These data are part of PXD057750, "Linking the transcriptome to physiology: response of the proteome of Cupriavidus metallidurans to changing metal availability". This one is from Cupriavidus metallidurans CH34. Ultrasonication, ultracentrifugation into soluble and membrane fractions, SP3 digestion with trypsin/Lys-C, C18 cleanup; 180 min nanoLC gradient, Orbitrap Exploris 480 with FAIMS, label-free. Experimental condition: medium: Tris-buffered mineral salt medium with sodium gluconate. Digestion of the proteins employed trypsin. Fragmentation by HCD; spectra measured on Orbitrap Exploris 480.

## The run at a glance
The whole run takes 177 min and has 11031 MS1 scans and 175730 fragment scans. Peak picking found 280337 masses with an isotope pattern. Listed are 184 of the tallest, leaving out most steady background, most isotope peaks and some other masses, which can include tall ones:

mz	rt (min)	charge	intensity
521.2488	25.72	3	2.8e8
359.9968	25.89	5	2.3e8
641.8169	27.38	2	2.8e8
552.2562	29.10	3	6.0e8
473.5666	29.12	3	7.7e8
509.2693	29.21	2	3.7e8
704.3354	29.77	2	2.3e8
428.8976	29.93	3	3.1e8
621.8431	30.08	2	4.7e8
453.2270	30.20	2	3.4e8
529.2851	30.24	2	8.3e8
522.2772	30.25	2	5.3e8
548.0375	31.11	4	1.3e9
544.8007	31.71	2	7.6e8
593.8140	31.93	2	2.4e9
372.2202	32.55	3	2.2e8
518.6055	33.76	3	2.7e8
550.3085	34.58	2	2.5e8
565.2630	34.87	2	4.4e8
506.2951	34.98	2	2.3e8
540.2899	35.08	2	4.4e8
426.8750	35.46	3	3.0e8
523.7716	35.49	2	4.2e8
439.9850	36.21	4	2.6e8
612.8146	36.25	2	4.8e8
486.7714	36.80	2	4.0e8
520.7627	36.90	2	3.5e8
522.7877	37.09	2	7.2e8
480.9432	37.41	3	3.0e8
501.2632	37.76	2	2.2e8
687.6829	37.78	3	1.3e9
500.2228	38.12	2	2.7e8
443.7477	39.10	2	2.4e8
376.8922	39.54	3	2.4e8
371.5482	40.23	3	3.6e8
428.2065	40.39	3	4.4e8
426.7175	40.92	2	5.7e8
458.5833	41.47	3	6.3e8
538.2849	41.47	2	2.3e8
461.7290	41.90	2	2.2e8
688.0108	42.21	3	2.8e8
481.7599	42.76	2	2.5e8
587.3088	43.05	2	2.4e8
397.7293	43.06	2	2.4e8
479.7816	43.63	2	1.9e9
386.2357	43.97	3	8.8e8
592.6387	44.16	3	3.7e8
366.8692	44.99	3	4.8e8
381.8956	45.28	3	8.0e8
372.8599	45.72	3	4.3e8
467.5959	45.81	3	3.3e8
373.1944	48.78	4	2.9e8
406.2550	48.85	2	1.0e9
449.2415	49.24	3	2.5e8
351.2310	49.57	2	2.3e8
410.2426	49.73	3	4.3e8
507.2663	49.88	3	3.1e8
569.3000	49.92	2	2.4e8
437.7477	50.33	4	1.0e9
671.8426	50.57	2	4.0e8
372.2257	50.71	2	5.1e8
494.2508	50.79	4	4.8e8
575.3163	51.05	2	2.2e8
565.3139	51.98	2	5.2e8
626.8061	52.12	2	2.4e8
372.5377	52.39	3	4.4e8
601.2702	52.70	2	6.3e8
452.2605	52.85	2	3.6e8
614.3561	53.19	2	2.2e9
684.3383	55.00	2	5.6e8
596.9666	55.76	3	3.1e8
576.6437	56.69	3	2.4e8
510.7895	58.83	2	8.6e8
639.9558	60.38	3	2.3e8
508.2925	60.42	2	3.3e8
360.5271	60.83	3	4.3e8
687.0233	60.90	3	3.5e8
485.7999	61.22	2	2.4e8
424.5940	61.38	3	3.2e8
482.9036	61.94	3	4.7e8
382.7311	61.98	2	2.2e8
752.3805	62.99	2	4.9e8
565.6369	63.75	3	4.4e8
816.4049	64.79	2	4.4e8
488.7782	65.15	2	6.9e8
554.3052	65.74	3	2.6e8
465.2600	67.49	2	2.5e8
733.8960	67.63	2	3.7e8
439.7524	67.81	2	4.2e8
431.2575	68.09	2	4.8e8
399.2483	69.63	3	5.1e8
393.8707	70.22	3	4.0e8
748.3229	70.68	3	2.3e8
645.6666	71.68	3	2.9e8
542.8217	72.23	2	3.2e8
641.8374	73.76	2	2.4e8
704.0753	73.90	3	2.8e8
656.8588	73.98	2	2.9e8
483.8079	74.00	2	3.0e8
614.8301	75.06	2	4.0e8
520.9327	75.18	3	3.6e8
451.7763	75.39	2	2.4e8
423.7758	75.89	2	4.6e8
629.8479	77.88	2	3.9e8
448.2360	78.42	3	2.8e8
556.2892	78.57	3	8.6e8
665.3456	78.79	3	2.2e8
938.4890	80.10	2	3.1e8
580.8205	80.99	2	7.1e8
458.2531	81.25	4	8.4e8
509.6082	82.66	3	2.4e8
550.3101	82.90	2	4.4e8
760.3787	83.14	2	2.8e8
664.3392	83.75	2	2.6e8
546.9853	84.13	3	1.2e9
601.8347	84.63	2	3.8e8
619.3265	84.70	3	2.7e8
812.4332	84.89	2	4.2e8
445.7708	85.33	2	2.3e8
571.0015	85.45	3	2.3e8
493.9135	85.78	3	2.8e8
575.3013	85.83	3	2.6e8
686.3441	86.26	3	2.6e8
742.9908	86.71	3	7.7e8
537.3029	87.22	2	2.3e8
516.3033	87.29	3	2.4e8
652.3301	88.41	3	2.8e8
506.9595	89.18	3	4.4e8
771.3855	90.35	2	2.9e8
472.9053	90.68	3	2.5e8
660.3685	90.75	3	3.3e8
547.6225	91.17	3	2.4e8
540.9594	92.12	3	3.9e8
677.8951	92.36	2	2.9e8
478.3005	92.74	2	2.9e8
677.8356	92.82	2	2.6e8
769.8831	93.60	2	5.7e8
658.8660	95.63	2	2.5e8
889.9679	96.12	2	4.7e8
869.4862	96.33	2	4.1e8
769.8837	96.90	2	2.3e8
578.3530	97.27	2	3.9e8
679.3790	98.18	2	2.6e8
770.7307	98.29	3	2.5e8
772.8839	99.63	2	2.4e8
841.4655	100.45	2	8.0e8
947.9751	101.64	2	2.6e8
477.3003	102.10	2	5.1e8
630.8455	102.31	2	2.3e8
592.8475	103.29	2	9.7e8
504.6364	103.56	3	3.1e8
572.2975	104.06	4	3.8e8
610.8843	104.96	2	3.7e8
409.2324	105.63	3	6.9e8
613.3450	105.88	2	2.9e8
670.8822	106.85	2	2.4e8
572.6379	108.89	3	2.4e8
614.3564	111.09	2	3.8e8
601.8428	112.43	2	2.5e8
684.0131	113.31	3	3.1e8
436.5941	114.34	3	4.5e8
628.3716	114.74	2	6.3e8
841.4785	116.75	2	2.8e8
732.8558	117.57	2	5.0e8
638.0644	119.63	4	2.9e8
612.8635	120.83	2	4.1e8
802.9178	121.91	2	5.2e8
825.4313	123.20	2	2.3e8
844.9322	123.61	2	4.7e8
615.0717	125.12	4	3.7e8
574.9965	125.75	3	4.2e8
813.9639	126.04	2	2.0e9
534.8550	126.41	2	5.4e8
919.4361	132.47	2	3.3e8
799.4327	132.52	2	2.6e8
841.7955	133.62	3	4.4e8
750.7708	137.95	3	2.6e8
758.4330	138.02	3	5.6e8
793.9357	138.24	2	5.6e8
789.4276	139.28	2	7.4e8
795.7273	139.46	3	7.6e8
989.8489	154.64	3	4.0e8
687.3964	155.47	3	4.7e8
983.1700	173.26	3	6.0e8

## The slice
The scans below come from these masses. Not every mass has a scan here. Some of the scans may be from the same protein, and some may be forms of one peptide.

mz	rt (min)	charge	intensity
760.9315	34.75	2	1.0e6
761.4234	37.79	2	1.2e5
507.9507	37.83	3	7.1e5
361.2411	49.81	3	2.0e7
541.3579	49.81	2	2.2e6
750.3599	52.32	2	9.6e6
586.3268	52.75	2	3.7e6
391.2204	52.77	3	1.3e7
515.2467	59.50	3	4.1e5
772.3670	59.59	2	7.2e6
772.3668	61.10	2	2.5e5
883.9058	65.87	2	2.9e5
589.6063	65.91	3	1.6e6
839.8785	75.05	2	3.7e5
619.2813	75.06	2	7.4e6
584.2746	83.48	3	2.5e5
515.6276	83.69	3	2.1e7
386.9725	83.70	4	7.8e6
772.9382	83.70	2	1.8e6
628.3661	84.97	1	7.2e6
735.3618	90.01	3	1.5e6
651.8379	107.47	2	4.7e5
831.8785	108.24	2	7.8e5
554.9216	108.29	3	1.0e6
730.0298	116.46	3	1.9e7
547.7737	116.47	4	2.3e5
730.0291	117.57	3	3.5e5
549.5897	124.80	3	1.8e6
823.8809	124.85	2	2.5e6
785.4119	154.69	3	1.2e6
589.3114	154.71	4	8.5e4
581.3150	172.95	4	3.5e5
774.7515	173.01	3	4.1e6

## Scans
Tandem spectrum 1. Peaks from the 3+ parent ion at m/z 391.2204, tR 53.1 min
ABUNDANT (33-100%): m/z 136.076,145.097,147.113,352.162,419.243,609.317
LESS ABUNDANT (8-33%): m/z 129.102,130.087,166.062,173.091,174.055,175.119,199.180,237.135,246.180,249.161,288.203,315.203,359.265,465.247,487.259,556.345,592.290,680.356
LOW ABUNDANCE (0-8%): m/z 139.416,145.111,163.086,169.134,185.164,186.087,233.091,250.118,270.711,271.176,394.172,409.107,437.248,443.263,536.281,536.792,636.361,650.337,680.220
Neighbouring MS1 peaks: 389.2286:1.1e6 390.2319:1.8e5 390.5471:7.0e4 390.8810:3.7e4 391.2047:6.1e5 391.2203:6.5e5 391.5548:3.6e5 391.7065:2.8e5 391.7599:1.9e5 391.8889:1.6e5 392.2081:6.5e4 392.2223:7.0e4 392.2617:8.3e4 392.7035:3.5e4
Peptide: VHDIANYIVK, confident, 99%
Protein: ATPase, AAA family (Rmet_0986, Q1LPQ4)
Assignments:
- y1-H2O+, 129.10
- y1-NH3+, 130.09
- Y immonium, 136.08
- y1+, 147.11
- b2+, 237.14
- y2+, 246.18
- b3+, 352.16
- y3+, 359.27
- a4+, 437.25
- b4+, 465.25
- b5+, 536.28
- y9++, 536.79
- y5+, 636.36
- b6+, 650.34

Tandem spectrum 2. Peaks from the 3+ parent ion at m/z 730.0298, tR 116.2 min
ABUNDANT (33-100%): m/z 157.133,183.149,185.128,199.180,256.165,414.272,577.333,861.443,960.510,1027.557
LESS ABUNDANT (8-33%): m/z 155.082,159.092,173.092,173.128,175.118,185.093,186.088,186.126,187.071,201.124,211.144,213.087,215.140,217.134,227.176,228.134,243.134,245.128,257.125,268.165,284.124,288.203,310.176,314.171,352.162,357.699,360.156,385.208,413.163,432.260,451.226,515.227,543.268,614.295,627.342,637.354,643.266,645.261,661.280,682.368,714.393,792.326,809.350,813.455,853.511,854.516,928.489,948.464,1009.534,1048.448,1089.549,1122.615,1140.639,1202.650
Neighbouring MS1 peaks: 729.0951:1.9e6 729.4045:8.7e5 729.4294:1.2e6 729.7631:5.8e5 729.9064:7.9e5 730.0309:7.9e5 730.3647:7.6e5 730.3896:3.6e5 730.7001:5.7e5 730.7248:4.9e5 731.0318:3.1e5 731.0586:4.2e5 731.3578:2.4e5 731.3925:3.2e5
Peptide: FPDAETMQQIVDVHYPGIK, confident, 99%
Protein: ATPase, AAA family (Rmet_0986, Q1LPQ4)
Assignments:
- a2+, 217.13
- b2+, 245.13
- internal PGI, 268.17
- internal PDA, 284.12
- internal VDV, 314.17
- internal DVH, 352.16
- y6++, 357.70
- b3+, 360.16
- internal PDAE, 413.16
- y4+, 414.27
- internal VDVH, 451.23
- internal DVHY, 515.23
- y5+, 577.33
- b6-H2O+, 643.27
- b6+, 661.28
- y6+, 714.39
- b7+, 792.33
- y7+, 813.46
- y8+, 928.49
- y9-H2O+, 1009.53
- y9+, 1027.56
- b9+, 1048.45
- y10-H2O+, 1122.62
- y10+, 1140.64
Further peaks fit a co-eluting peptide: LAALEVSNLDWVK (2+), giving b2+ 185.13, b3+ 256.17, y3+ 432.26, y7+ 861.44, y8+ 960.51

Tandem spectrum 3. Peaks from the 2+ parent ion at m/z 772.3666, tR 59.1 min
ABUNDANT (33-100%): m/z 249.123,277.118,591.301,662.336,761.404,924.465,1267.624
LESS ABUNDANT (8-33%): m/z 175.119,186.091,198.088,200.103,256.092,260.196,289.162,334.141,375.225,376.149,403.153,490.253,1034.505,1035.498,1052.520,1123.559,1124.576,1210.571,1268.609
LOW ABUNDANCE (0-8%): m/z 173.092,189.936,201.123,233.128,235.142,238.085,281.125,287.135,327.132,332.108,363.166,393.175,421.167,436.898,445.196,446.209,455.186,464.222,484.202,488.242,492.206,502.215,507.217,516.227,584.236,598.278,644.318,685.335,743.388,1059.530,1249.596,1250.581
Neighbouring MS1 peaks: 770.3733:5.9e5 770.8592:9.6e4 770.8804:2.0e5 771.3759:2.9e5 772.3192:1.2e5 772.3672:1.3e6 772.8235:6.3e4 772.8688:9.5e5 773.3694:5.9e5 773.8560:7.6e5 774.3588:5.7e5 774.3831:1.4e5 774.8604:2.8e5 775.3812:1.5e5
Peptide: FEGSAQYVATDDLK, confident, 99%
Protein: ATPase, AAA family (Rmet_0986, Q1LPQ4)
Assignments:
- internal AT, 173.09
- internal AQ, 200.10
- a2+, 249.12
- y2+, 260.20
- b2+, 277.12
- internal SAQ, 287.14
- internal TDD, 332.11
- b3+, 334.14
- internal AQY, 363.17
- y3+, 375.23
- a4+, 393.18
- b4+, 421.17
- y4+, 490.25
- b5+, 492.21
- y5+, 591.30
- y6-H2O+, 644.32
- y6+, 662.34
- y7-H2O+, 743.39
- y7+, 761.40
- y8+, 924.47
- y9-H2O+, 1034.51
- y9-NH3+, 1035.50
- y9+, 1052.52
- y10+, 1123.56
- y11+, 1210.57
- y12-H2O+, 1249.60
- y12-NH3+, 1250.58
- y12+, 1267.62

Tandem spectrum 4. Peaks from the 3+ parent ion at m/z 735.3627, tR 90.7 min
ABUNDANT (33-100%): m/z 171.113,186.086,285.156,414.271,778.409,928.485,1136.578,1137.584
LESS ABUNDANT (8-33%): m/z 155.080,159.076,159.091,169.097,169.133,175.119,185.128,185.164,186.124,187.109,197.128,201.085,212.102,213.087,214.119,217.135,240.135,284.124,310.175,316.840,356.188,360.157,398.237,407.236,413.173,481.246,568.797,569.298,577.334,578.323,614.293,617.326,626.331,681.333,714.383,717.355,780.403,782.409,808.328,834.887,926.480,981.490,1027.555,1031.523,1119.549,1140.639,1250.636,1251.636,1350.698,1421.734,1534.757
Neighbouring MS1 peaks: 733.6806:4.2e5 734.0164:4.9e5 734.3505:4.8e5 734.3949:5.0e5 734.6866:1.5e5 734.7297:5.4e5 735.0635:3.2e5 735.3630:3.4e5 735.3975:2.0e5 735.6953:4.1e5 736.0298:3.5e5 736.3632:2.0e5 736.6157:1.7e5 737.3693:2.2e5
Relative to scan 2, this peptide measures about 16.00 Da heavier. The peaks in common include scan 2's b3+, y4+, y5+, y6+, y8+, y9+ and y10+. Moved by the same mass: that scan's b7+ to 808.33.
Peptide: FPDAETM[Oxidation]QQIVDVHYPGIK, confident, 99%
Protein: ATPase, AAA family (Rmet_0986, Q1LPQ4)
Assignments:
- a2+, 217.14
- b3+, 360.16
- y7++, 407.24
- y4+, 414.27
- y5+, 577.33
- y11-NH3++, 626.33
- y6+, 714.38
- b7+, 808.33
- y8+, 928.49
- y9+, 1027.56
- y10+, 1140.64

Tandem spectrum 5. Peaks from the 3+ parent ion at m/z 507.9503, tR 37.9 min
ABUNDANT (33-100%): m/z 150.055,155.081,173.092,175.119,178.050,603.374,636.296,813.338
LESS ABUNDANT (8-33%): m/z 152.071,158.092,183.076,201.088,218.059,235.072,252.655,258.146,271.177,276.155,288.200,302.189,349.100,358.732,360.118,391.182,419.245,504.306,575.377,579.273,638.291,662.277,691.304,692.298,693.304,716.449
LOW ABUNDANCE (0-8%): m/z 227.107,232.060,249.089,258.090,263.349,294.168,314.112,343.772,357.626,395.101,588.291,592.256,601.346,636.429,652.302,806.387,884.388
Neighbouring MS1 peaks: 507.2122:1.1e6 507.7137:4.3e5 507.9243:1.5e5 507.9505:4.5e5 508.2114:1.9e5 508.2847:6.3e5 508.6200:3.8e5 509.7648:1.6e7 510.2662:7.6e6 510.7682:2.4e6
Peptide: HRPLVIITSNN[Deamidated]EK, fairly confident, 95%
Protein: ATPase, AAA family (Rmet_0986, Q1LPQ4)
Assignments:
- b4++, 252.66
- y2-H2O+, 258.15
- y2+, 276.16
- b2+, 294.17
- b5++, 302.19
- b6++, 358.73
- y3+, 391.18
- b4+, 504.31
- a5+, 575.38
- y5+, 592.26
- b5+, 603.37
- y6+, 693.30
- b6+, 716.45
- y7+, 806.39

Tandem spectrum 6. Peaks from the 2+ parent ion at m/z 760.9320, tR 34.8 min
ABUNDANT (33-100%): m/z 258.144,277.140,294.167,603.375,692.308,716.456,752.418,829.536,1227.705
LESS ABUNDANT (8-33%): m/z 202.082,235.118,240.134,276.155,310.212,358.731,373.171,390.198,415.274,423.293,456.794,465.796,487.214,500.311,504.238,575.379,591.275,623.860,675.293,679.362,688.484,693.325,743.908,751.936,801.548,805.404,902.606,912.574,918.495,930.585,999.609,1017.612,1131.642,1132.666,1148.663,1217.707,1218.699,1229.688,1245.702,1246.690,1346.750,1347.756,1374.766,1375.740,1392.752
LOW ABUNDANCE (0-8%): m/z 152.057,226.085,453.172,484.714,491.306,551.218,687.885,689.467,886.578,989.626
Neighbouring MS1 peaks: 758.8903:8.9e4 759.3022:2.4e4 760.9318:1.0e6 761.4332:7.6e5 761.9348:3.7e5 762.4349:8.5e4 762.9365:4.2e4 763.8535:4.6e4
Relative to scan 5, the neutral mass is about 0.98 Da lighter. The peaks in common include scan 5's b2+, b5+, b6+, b6++ and y2+. Shifted by that mass: scan 5's y3+ to 390.20, y5+ to 591.28, y6+ to 692.31, y7+ to 805.40.
Peptide: HRPLVIITSNNEK, confident, 99%
Protein: ATPase, AAA family (Rmet_0986, Q1LPQ4)
Assignments:
- internal SN, 202.08
- y2-H2O+, 258.14
- y2+, 276.16
- b2-NH3+, 277.14
- b2+, 294.17
- internal PLV, 310.21
- b6++, 358.73
- y3-NH3+, 373.17
- y3+, 390.20
- b7++, 415.27
- internal PLVI, 423.29
- b8-H2O++, 456.79
- b8++, 465.80
- y4-NH3+, 487.21
- b9-H2O++, 500.31
- y4+, 504.24
- a5+, 575.38
- y5+, 591.28
- b5+, 603.38
- y6-NH3+, 675.29
- b12-NH3++, 679.36
- b12++, 687.89
- y6+, 692.31
- b6+, 716.46
- precursor-H2O++, 751.94
- precursor-NH3++, 752.42
- a7+, 801.55
- y7+, 805.40
- b7+, 829.54
- b8-H2O+, 912.57
- y8+, 918.50
- b8+, 930.59
- a9+, 989.63
- b9-H2O+, 999.61
- b9+, 1017.61
- b10+, 1131.64
- a11+, 1217.71
- y11+, 1227.71
- b11+, 1245.70
- a12+, 1346.75
- a12+ M+1, 1347.76
- b12+, 1374.77

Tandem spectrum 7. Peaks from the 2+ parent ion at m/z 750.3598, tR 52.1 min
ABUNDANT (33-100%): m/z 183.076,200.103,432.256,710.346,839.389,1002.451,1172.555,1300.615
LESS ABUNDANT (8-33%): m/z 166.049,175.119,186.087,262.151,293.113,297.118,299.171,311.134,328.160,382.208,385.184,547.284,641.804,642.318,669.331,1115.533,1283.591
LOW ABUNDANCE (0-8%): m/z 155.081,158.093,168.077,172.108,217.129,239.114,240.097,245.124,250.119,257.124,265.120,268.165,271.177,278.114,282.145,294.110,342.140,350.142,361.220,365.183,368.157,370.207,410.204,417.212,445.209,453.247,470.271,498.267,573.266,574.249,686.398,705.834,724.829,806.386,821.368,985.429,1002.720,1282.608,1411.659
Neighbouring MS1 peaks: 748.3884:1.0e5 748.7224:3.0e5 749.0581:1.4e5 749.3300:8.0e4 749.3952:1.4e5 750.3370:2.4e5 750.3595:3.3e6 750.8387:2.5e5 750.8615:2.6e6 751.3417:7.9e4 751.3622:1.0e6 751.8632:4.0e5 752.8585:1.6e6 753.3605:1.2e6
Peptide: AQQGLYEYDAVSR, confident, 99%
Protein: ATPase, AAA family (Rmet_0986, Q1LPQ4)
Assignments:
- y1-NH3+, 158.09
- a2+, 172.11
- y1+, 175.12
- b2-NH3+, 183.08
- internal QG, 186.09
- b2+, 200.10
- y2-NH3+, 245.12
- internal QQ, 257.12
- y2+, 262.15
- internal YE-CO, 265.12
- internal YE, 293.11
- internal QGL, 299.17
- b3-NH3+, 311.13
- b3+, 328.16
- y3+, 361.22
- b4-NH3+, 368.16
- b4+, 385.18
- y4+, 432.26
- a5+, 470.27
- b5+, 498.27
- y5+, 547.28
- y11-H2O++, 641.80
- y12-H2O++, 705.83
- y6+, 710.35
- y7+, 839.39
- y8-NH3+, 985.43
- y8+, 1002.45
- y9+, 1115.53
- y10+, 1172.56
- y11-H2O+, 1282.61
- y11-NH3+, 1283.59
- y11+, 1300.62
- y12-NH3+, 1411.66

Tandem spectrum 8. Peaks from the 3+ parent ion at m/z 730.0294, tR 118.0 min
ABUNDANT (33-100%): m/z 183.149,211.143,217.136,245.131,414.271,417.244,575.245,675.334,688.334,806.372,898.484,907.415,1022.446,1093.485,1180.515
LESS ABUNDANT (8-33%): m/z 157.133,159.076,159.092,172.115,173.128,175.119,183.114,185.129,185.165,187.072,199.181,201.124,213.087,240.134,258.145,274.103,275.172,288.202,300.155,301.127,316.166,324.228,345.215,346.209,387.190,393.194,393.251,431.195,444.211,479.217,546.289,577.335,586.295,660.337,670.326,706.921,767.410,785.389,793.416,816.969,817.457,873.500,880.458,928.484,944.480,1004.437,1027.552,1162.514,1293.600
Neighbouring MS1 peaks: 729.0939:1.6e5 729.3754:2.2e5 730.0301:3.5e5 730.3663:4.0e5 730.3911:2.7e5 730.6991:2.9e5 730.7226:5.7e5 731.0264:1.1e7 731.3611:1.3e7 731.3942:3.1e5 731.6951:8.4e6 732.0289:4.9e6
The same precursor as scan 2, but 2 min later. Shared peaks include that scan's b2+, y4+, y5+, y8+ and y9+.
Peptide: FPDAETMQQIVDVHYPGIK, fairly confident, 90%
Protein: ATPase, AAA family (Rmet_0986, Q1LPQ4)
Assignments:
- a2+, 217.14
- b2+, 245.13
- y4+, 414.27
- b4+, 431.20
- y5+, 577.34
- b14++, 806.37
- y8+, 928.48
- y9+, 1027.55
Further peaks fit a co-eluting peptide: MLADSGLPIISADTMEEAAQK (3+), giving y2+ 275.17, y3+ 346.21, y4+ 417.24, y5+ 546.29, b6+ 575.25, y6+ 675.33, b7+ 688.33, b8+ 785.39, y8+ 907.42, y9+ 1022.45, y10+ 1093.49, y11+ 1180.52, y12+ 1293.60

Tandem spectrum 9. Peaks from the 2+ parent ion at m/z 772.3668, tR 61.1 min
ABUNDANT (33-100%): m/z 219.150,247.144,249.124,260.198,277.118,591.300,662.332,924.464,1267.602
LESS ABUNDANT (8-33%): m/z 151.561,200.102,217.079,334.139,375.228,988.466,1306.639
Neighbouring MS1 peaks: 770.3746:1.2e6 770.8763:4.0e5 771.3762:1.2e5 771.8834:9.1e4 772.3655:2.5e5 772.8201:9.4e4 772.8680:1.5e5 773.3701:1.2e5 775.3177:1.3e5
The same precursor as scan 3, but 2 min later. Recurring here: scan 3's b2+, b3+, y2+, y3+, y5+, y6+, y8+ and y12+.
Peptide: FEGSAQYVATDDLK, confident, 99%
Protein: ATPase, AAA family (Rmet_0986, Q1LPQ4)
Assignments:
- internal AQ, 200.10
- internal TD, 217.08
- a2+, 249.12
- y2+, 260.20
- b2+, 277.12
- b3+, 334.14
- y3+, 375.23
- y5+, 591.30
- y6+, 662.33
- y8+, 924.46
- y12+, 1267.60

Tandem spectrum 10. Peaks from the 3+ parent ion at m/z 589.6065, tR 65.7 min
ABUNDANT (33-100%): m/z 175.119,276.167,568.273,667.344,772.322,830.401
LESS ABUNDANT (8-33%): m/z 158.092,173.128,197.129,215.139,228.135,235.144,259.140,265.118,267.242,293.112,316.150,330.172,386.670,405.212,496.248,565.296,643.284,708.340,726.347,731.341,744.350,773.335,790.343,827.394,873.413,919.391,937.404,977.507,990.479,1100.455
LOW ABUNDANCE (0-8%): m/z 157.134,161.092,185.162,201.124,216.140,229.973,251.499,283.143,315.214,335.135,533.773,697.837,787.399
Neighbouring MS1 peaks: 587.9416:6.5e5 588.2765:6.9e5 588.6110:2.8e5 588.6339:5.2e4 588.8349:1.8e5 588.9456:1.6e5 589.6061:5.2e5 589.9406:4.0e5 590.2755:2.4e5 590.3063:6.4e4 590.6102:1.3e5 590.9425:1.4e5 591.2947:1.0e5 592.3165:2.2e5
Peptide: ELDRM[Oxidation]EFYVYETR, confident, 99%
Protein: ATPase, AAA family (Rmet_0986, Q1LPQ4)
Assignments:
- y1-NH3+, 158.09
- y1+, 175.12
- a2+, 215.14
- y2-NH3+, 259.14
- internal YE-CO, 265.12
- y2+, 276.17
- internal YE, 293.11
- a3+, 330.17
- b6-H2O++, 386.67
- y3+, 405.21
- b4-H2O+, 496.25
- y4+, 568.27
- b5-H2O+, 643.28
- y5+, 667.34
- b6-CH4SO+, 726.35
- b6-H2O+, 772.32
- b6+, 790.34
- y6+, 830.40
- b7-CH4SO+, 873.41
- b7-H2O+, 919.39
- b7+, 937.40
- b8+, 1100.46

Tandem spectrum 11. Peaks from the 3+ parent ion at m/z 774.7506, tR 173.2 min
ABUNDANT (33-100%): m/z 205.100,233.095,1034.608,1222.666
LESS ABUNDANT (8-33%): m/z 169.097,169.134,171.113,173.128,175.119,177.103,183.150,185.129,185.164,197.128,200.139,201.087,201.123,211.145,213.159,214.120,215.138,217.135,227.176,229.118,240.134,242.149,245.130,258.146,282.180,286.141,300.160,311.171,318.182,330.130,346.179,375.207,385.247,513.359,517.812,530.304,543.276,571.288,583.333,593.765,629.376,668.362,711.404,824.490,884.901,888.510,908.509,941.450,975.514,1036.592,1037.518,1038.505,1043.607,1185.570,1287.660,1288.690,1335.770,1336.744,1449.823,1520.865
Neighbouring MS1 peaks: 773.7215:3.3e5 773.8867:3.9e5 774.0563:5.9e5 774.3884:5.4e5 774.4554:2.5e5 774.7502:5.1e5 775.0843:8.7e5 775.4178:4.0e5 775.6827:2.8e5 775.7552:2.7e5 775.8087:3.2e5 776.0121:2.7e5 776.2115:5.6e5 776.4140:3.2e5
Peptide: TMLAEEVAAALGMPLLQWHIK, fairly confident, 90%
Protein: ATPase, AAA family (Rmet_0986, Q1LPQ4)
Assignments:
- a2+, 205.10
- internal AAA, 214.12
- b2+, 233.10
- internal VAA, 242.15
- a3+, 318.18
- internal AEE, 330.13
- b3+, 346.18
- y8++, 517.81
- y4+, 583.33
- y5+, 711.40
- y6+, 824.49
- y8+, 1034.61
- y19-H2O++, 1036.59
- y10+, 1222.67
- y11+, 1335.77

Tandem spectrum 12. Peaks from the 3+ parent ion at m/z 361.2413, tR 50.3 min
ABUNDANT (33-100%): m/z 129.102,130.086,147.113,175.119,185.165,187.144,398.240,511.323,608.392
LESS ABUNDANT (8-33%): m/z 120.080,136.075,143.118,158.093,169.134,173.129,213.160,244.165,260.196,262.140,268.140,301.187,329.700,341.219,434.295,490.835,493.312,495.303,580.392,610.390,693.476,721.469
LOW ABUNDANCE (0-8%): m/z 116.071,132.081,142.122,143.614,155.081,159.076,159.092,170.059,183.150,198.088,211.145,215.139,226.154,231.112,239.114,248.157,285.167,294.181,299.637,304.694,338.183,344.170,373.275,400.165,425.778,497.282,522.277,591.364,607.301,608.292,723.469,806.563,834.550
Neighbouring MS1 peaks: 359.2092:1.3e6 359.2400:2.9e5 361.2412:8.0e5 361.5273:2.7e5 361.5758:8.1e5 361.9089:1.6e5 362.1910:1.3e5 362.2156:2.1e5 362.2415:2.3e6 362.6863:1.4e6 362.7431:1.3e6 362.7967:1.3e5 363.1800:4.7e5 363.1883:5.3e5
Peptide: TLQRPLLIK, confident, 98%
Protein: ATPase, AAA family (Rmet_0986, Q1LPQ4)
Assignments:
- y1-H2O+, 129.10
- y1-NH3+, 130.09
- y1+, 147.11
- y3++, 187.14
- b2+, 215.14
- y2+, 260.20
- y7-NH3++, 425.78
- y7++, 434.30
- y8++, 490.84
- internal LQRP, 495.30

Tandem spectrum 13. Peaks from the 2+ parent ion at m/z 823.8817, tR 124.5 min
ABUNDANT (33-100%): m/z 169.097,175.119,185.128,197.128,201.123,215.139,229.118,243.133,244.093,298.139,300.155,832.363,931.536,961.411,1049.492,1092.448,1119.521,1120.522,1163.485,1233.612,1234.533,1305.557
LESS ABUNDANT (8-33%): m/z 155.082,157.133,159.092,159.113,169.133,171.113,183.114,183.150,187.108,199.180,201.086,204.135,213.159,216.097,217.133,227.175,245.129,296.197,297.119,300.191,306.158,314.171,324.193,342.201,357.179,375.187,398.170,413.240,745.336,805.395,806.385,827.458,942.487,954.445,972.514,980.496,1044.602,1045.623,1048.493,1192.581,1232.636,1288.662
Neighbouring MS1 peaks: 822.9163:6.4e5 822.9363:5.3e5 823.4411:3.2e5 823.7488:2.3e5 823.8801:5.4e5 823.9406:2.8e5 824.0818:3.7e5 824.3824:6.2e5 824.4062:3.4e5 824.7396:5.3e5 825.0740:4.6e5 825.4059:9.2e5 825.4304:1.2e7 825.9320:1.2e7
Peptide: ELVAAAMESFYEMR, confident, 99%
Protein: ATPase, AAA family (Rmet_0986, Q1LPQ4)
Assignments:
- y1+, 175.12
- a2+, 215.14
- b2+, 243.13
- y2+, 306.16
- b3-H2O+, 324.19
- b3+, 342.20
- internal SFY, 398.17
- b4+, 413.24
- y5+, 745.34
- y6+, 832.36
- y7+, 961.41
- b10+, 1049.49
- y8+, 1092.45
- y9+, 1163.49
- y10+, 1234.53
- y11+, 1305.56

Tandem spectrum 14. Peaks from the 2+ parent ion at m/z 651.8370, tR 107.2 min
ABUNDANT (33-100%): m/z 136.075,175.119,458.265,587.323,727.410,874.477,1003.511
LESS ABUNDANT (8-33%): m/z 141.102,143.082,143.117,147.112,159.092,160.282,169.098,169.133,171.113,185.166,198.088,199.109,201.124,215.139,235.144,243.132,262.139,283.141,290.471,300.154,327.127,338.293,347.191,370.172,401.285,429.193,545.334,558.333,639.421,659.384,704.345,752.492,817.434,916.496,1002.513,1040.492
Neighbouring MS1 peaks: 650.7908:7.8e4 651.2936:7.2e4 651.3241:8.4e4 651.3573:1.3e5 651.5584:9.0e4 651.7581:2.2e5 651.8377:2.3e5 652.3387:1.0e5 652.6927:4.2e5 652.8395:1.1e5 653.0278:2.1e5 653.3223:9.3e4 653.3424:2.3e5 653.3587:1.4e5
Peptide: ADIEFPNDLLR, confident, 99%
Protein: ATPase, AAA family (Rmet_0986, Q1LPQ4)
Assignments:
- y1+, 175.12
- b3+, 300.15
- internal PND, 327.13
- y3+, 401.29
- b4+, 429.19
- y6+, 727.41
- y7+, 874.48
- y8+, 1003.51

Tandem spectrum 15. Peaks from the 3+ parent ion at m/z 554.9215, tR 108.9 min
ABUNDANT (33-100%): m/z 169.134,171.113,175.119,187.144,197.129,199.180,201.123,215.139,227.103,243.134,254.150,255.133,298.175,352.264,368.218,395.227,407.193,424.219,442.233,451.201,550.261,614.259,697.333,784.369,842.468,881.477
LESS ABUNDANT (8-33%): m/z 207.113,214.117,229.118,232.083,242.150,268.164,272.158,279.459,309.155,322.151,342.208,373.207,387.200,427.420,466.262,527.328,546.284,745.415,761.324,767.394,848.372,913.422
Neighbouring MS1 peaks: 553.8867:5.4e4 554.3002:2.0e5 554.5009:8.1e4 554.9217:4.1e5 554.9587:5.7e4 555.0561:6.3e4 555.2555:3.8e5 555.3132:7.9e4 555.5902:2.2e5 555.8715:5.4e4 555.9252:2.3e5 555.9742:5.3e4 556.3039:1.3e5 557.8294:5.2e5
Relative to scan 13, this peptide measures about 15.99 Da heavier. Recurring here: scan 13's b2+, b3+ and y1+. Shifted by that mass: scan 13's y2+ to 322.15, y5+ to 761.32, y6+ to 848.37.
Peptide: ELVAAAMESFYEM[Oxidation]R, confident, 99%
Protein: ATPase, AAA family (Rmet_0986, Q1LPQ4)
Assignments:
- y1+, 175.12
- internal AAA, 214.12
- a2+, 215.14
- internal VAA, 242.15
- b2+, 243.13
- y2+, 322.15
- b3+, 342.21
- y3-CH4SO+, 387.20
- b4-H2O+, 395.23
- y3+, 451.20
- b5-H2O+, 466.26
- y4-CH4SO+, 550.26
- y4+, 614.26
- y5-CH4SO+, 697.33
- y5+, 761.32
- y6+, 848.37

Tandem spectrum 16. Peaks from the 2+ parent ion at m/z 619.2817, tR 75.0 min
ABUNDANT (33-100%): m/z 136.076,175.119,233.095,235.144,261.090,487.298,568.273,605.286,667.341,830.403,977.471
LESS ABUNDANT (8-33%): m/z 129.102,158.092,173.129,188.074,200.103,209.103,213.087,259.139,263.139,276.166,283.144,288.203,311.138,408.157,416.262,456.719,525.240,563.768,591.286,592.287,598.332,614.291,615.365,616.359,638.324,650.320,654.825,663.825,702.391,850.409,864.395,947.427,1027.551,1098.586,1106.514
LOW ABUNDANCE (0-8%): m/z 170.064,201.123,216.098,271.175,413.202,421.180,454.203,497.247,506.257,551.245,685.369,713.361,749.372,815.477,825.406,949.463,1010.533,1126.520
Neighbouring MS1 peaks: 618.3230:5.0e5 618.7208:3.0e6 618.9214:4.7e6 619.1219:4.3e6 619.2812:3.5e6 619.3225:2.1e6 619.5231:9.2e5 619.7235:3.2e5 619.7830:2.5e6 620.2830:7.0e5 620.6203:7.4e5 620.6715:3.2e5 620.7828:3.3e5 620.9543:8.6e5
Relative to scan 10, this peptide measures about 529.25 Da lighter. Recurring here: scan 10's y1+, y2+, y4+, y5+ and y6+. Shifted by that mass: scan 10's b6+ to 261.09 (b2+ here), b7+ to 408.16 (b3+ here).
Peptide: MEFYVYETR, confident, 99%
Protein: ATPase, AAA family (Rmet_0986, Q1LPQ4)
Assignments:
- Y immonium, 136.08
- y1-NH3+, 158.09
- y1+, 175.12
- a2+, 233.10
- y2-NH3+, 259.14
- b2+, 261.09
- y2+, 276.17
- internal FY-CO, 283.14
- internal FY, 311.14
- b3+, 408.16
- y4-NH3+, 551.25
- y4+, 568.27
- y5-NH3+, 650.32
- y5+, 667.34
- y6+, 830.40
- y7+, 977.47
- y8+, 1106.51
Further peaks fit a co-eluting peptide: YVDGRPHSVDTVVLSTQHAPDISQAQIR (5+), giving b2+ 263.14, y2+ 288.20, y3+ 416.26, y4+ 487.30, b5+ 591.29, y6+ 702.39, y7+ 815.48, y9+ 1027.55, y10+ 1098.59, b10+ 1126.52

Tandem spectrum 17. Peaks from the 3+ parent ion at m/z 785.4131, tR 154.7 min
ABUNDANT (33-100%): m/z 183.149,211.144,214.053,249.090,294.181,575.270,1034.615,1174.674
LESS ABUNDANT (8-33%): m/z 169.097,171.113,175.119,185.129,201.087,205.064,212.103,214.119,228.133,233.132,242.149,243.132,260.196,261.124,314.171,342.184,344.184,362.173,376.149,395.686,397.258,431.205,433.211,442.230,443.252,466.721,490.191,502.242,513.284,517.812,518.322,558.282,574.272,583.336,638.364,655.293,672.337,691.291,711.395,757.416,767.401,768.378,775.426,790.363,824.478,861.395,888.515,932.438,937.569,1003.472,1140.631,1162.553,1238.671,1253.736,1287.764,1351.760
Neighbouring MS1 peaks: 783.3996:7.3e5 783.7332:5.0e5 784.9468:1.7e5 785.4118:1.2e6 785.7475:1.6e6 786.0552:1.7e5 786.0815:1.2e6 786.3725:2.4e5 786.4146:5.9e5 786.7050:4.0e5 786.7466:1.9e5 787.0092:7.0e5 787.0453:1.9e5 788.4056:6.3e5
Relative to scan 11, the neutral mass is about 31.99 Da heavier. Shared peaks include scan 11's y4+, y5+, y6+, y8+ and y8++.
Peptide: TM[Oxidation]LAEEVAAALGM[Oxidation]PLLQWHIK, confident, 99%
Protein: ATPase, AAA family (Rmet_0986, Q1LPQ4)
Assignments:
- internal AAA, 214.12
- internal VAA, 242.15
- b2+, 249.09
- y2+, 260.20
- internal LAE, 314.17
- b3+, 362.17
- y3+, 397.26
- b4+, 433.21
- y8++, 517.81
- y4+, 583.34
- internal PLLQW, 638.36
- b6+, 691.29
- y5+, 711.40
- internal PLLQWH, 775.43
- b7+, 790.36
- y6+, 824.48
- b8+, 861.40
- b9+, 932.44
- y7+, 937.57
- b10+, 1003.47
- y8+, 1034.62
- y10-CH4SO+, 1174.67
- y10+, 1238.67
- y11-CH4SO+, 1287.76
- y11+, 1351.76

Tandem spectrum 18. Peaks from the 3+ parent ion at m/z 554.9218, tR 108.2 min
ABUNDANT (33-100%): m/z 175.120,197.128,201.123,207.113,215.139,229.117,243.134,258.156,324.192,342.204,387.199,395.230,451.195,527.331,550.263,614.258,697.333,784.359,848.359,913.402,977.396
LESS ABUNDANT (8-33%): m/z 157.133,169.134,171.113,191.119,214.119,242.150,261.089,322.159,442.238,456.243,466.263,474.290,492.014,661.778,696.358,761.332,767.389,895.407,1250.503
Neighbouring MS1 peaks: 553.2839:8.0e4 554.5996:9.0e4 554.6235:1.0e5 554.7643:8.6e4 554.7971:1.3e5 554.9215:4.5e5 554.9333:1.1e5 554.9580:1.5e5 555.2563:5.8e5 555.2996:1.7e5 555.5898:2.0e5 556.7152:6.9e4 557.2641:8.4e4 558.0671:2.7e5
Same precursor as scan 15. Recurring here: scan 15's b2+, b3+, y1+, y2+, y3+, y4+, y5+ and y6+.
Peptide: ELVAAAMESFYEM[Oxidation]R, confident, 99%
Protein: ATPase, AAA family (Rmet_0986, Q1LPQ4)
Assignments:
- y1+, 175.12
- internal AAA, 214.12
- a2+, 215.14
- internal VAA, 242.15
- b2+, 243.13
- y2-CH4SO+, 258.16
- y2+, 322.16
- b3-H2O+, 324.19
- b3+, 342.20
- y3-CH4SO+, 387.20
- b4-H2O+, 395.23
- y3+, 451.20
- b5-H2O+, 466.26
- y4-CH4SO+, 550.26
- y4+, 614.26
- y5-CH4SO+, 697.33
- y5+, 761.33
- y6-CH4SO+, 784.36
- y6+, 848.36
- y7-CH4SO+, 913.40
- y7+, 977.40
- y10+, 1250.50

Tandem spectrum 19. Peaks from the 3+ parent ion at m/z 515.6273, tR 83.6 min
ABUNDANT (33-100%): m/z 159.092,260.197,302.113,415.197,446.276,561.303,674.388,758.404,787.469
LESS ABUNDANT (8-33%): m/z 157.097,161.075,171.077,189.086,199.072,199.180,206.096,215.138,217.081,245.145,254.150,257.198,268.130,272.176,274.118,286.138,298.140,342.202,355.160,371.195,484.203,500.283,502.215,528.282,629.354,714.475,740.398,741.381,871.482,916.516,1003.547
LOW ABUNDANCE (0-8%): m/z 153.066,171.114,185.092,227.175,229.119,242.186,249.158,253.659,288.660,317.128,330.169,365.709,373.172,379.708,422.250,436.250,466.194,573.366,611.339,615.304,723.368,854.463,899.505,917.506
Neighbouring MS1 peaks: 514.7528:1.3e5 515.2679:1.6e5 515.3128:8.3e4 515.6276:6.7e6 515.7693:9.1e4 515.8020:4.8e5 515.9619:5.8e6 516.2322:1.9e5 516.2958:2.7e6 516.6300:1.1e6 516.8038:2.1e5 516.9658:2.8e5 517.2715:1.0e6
Peptide: KKPSTSELIDWLK, confident, 99%
Protein: ATPase, AAA family (Rmet_0986, Q1LPQ4)
Assignments:
- internal PS-CO, 157.10
- W immonium, 159.09
- internal ST-H2O, 171.08
- internal PS, 185.09
- internal ST, 189.09
- internal SE-H2O, 199.07
- internal LI-CO, 199.18
- internal SE, 217.08
- internal LI, 227.18
- internal ID, 229.12
- y2-H2O+, 242.19
- b2+, 257.20
- y2+, 260.20
- internal PST-H2O, 268.13
- internal DW-CO, 274.12
- internal PST, 286.14
- internal DW, 302.11
- internal LID, 342.20
- b7-NH3++, 371.20
- internal PSTS, 373.17
- b7++, 379.71
- internal IDW, 415.20
- b8++, 436.25
- y3+, 446.28
- internal PSTSE, 502.22
- internal LIDW, 528.28
- y4+, 561.30
- b6+, 629.35
- y5+, 674.39
- b7-H2O+, 740.40
- b7-NH3+, 741.38
- b7+, 758.40
- y6+, 787.47
- b8-NH3+, 854.46
- b8+, 871.48
- y7+, 916.52
- y8+, 1003.55

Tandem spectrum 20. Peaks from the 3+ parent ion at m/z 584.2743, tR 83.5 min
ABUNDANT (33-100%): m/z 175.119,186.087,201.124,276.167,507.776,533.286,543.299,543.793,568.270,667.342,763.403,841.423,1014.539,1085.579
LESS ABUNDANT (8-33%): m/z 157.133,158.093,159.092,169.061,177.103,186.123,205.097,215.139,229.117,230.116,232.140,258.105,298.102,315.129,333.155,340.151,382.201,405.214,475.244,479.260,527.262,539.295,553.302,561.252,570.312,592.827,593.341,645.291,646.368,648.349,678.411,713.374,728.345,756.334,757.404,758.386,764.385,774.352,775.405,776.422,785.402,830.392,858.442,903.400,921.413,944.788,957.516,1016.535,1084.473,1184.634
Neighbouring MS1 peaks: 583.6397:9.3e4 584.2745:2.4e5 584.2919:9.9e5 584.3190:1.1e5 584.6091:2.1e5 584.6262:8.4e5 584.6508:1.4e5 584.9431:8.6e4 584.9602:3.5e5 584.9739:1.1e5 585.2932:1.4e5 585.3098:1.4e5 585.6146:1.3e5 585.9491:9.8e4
Relative to scan 10, this peptide measures about 16.00 Da lighter. The peaks in common include scan 10's y1+, y2+, y3+, y4+, y5+ and y6+. Shifted by that mass: that scan's b6+ to 774.35, b7+ to 921.41, b8+ to 1084.47.
Peptide: ELDRMEFYVYETR, confident, 99%
Protein: ATPase, AAA family (Rmet_0986, Q1LPQ4)
Assignments:
- y1-NH3+, 158.09
- y1+, 175.12
- a2+, 215.14
- y2+, 276.17
- b3-H2O+, 340.15
- y3+, 405.21
- y4+, 568.27
- b5+, 645.29
- y5+, 667.34
- b6-H2O+, 756.33
- b6+, 774.35
- y6+, 830.39
- b7-H2O+, 903.40
- b7+, 921.41
- b8+, 1084.47

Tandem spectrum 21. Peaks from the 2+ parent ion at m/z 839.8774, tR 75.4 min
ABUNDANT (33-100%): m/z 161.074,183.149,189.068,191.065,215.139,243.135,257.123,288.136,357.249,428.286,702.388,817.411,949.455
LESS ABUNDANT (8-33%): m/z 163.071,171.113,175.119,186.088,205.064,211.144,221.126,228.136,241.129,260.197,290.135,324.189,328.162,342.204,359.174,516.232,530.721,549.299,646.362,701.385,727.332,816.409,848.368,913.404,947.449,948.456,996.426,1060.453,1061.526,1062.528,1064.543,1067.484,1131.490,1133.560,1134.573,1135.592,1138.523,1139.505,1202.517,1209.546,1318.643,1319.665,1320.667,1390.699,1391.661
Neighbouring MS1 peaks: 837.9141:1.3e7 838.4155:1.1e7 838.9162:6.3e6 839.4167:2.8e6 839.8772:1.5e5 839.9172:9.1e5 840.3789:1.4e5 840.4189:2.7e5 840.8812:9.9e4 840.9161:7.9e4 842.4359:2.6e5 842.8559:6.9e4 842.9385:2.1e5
Relative to scan 18, this peptide measures about 16.00 Da heavier. Recurring here: that scan's b2+, b3+, y1+ and y6+.
Peptide: ELVAAAM[Oxidation]ESFYEM[Oxidation]R, fairly confident, 90%
Protein: ATPase, AAA family (Rmet_0986, Q1LPQ4)
Assignments:
- y1+, 175.12
- a2+, 215.14
- b2+, 243.14
- b3-H2O+, 324.19
- b3+, 342.20
- y6+, 848.37
- y7-CH4SO+, 913.40
- y10-CH4SO+, 1202.52

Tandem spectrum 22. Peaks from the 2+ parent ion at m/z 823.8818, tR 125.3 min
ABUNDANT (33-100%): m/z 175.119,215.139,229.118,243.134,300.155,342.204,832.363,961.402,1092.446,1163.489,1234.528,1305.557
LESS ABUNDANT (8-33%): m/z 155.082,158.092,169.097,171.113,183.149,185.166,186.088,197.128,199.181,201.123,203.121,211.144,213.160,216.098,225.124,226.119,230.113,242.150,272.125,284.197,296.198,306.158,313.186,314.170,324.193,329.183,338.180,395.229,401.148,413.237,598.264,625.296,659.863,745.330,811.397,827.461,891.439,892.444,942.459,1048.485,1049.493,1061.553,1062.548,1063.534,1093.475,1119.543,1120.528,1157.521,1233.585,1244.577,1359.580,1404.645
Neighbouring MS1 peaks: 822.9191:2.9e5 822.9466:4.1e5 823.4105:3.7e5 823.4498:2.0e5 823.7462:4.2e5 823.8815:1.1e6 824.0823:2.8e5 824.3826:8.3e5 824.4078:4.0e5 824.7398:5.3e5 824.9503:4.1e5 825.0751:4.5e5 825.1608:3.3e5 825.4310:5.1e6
The same precursor as scan 13. Shared peaks include scan 13's y2+, y5+, y6+, y7+, y8+, y9+, y10+ and y11+.
Peptide: ELVAAAMESFYEMR, confident, 99%
Protein: ATPase, AAA family (Rmet_0986, Q1LPQ4)
Assignments:
- y1-NH3+, 158.09
- internal VA, 171.11
- y1+, 175.12
- internal LV-CO, 185.17
- internal LV, 213.16
- a2+, 215.14
- b2-H2O+, 225.12
- internal VAA, 242.15
- b2+, 243.13
- internal LVA, 284.20
- y2+, 306.16
- internal VAAA, 313.19
- b3-H2O+, 324.19
- b3+, 342.20
- b4-H2O+, 395.23
- b4+, 413.24
- y4+, 598.26
- y5+, 745.33
- y6+, 832.36
- y7+, 961.40
- b10+, 1049.49
- y8+, 1092.45
- y9+, 1163.49
- y10+, 1234.53
- y11+, 1305.56
- y12+, 1404.65

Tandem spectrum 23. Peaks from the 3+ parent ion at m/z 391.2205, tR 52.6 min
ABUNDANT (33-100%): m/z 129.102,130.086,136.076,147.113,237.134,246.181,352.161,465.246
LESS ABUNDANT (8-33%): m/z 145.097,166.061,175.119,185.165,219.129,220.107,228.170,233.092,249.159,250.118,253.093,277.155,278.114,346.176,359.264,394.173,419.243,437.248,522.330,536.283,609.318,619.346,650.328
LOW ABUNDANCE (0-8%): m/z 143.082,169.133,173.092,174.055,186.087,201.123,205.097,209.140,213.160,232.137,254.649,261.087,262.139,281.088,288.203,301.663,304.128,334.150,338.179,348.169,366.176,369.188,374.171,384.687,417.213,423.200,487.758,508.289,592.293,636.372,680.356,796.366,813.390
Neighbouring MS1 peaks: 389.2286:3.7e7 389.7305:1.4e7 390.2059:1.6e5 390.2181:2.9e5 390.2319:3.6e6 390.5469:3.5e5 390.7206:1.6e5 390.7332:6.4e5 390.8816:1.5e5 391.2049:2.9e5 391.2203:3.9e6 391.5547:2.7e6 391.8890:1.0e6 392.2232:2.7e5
The same precursor as scan 1 and at about the same time. Recurring here: that scan's b3+, b4+, b5+, b6+, y1+, y2+, y3+ and y5+.
Peptide: VHDIANYIVK, confident, 99%
Protein: ATPase, AAA family (Rmet_0986, Q1LPQ4)
Assignments:
- y1-H2O+, 129.10
- y1-NH3+, 130.09
- Y immonium, 136.08
- y1+, 147.11
- internal IV-CO, 185.17
- internal AN, 186.09
- a2+, 209.14
- internal IV, 213.16
- y2-H2O+, 228.17
- b2+, 237.13
- y2+, 246.18
- internal YI-CO, 249.16
- internal NY-CO, 250.12
- internal HD, 253.09
- internal YI, 277.16
- internal NY, 278.11
- b3-H2O+, 334.15
- b3+, 352.16
- y3+, 359.26
- internal HDI, 366.18
- a4+, 437.25
- b4+, 465.25
- a5+, 508.29
- y4+, 522.33
- b5+, 536.28
- y5-NH3+, 619.35
- y5+, 636.37
- b6+, 650.33
- b7-NH3+, 796.37
- b7+, 813.39

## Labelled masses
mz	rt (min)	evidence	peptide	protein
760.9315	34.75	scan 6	HRPLVIITSNNEK	ATPase, AAA family (Q1LPQ4)
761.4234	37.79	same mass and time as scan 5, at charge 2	HRPLVIITSNN[Deamidated]EK	ATPase, AAA family (Q1LPQ4)
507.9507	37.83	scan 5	HRPLVIITSNN[Deamidated]EK	ATPase, AAA family (Q1LPQ4)
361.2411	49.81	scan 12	TLQRPLLIK	ATPase, AAA family (Q1LPQ4)
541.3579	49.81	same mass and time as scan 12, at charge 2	TLQRPLLIK	ATPase, AAA family (Q1LPQ4)
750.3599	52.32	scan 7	AQQGLYEYDAVSR	ATPase, AAA family (Q1LPQ4)
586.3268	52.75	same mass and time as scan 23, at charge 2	VHDIANYIVK	ATPase, AAA family (Q1LPQ4)
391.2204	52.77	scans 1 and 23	VHDIANYIVK	ATPase, AAA family (Q1LPQ4)
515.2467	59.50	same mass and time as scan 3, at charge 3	FEGSAQYVATDDLK	ATPase, AAA family (Q1LPQ4)
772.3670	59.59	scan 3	FEGSAQYVATDDLK	ATPase, AAA family (Q1LPQ4)
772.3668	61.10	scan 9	FEGSAQYVATDDLK	ATPase, AAA family (Q1LPQ4)
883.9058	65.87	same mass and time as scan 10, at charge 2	ELDRM[Oxidation]EFYVYETR	ATPase, AAA family (Q1LPQ4)
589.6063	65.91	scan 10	ELDRM[Oxidation]EFYVYETR	ATPase, AAA family (Q1LPQ4)
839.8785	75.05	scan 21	ELVAAAM[Oxidation]ESFYEM[Oxidation]R	ATPase, AAA family (Q1LPQ4)
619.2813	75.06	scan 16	MEFYVYETR	ATPase, AAA family (Q1LPQ4)
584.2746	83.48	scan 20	ELDRMEFYVYETR	ATPase, AAA family (Q1LPQ4)
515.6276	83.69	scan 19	KKPSTSELIDWLK	ATPase, AAA family (Q1LPQ4)
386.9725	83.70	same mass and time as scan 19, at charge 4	KKPSTSELIDWLK	ATPase, AAA family (Q1LPQ4)
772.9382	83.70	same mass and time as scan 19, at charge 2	KKPSTSELIDWLK	ATPase, AAA family (Q1LPQ4)
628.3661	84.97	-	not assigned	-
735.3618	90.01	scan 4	FPDAETM[Oxidation]QQIVDVHYPGIK	ATPase, AAA family (Q1LPQ4)
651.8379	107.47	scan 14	ADIEFPNDLLR	ATPase, AAA family (Q1LPQ4)
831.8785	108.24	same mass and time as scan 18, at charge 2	ELVAAAMESFYEM[Oxidation]R	ATPase, AAA family (Q1LPQ4)
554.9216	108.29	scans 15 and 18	ELVAAAMESFYEM[Oxidation]R	ATPase, AAA family (Q1LPQ4)
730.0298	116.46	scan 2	FPDAETMQQIVDVHYPGIK	ATPase, AAA family (Q1LPQ4)
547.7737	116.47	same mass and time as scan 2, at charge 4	FPDAETMQQIVDVHYPGIK	ATPase, AAA family (Q1LPQ4)
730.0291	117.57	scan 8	FPDAETMQQIVDVHYPGIK	ATPase, AAA family (Q1LPQ4)
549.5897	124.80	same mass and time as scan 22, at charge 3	ELVAAAMESFYEMR	ATPase, AAA family (Q1LPQ4)
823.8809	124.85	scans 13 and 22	ELVAAAMESFYEMR	ATPase, AAA family (Q1LPQ4)
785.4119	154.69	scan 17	TM[Oxidation]LAEEVAAALGM[Oxidation]PLLQWHIK	ATPase, AAA family (Q1LPQ4)
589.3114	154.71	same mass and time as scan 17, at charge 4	TM[Oxidation]LAEEVAAALGM[Oxidation]PLLQWHIK	ATPase, AAA family (Q1LPQ4)
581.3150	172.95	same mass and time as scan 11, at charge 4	TMLAEEVAAALGMPLLQWHIK	ATPase, AAA family (Q1LPQ4)
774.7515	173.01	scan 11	TMLAEEVAAALGMPLLQWHIK	ATPase, AAA family (Q1LPQ4)

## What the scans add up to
- Scans 1, 2, 3, 4, 5, 6, 7, 8, 9, 10, 11, 12, 13, 14, 15, 16, 17, 18, 19, 20, 21, 22 and 23: 12 peptides of ATPase, AAA family (Rmet_0986, Q1LPQ4). These scans cover residues 15-28, 36-44, 52-72, 77-89, 100-109, 132-155, 162-174, 191-209, 211-224 and 231-243 of its 292 residues.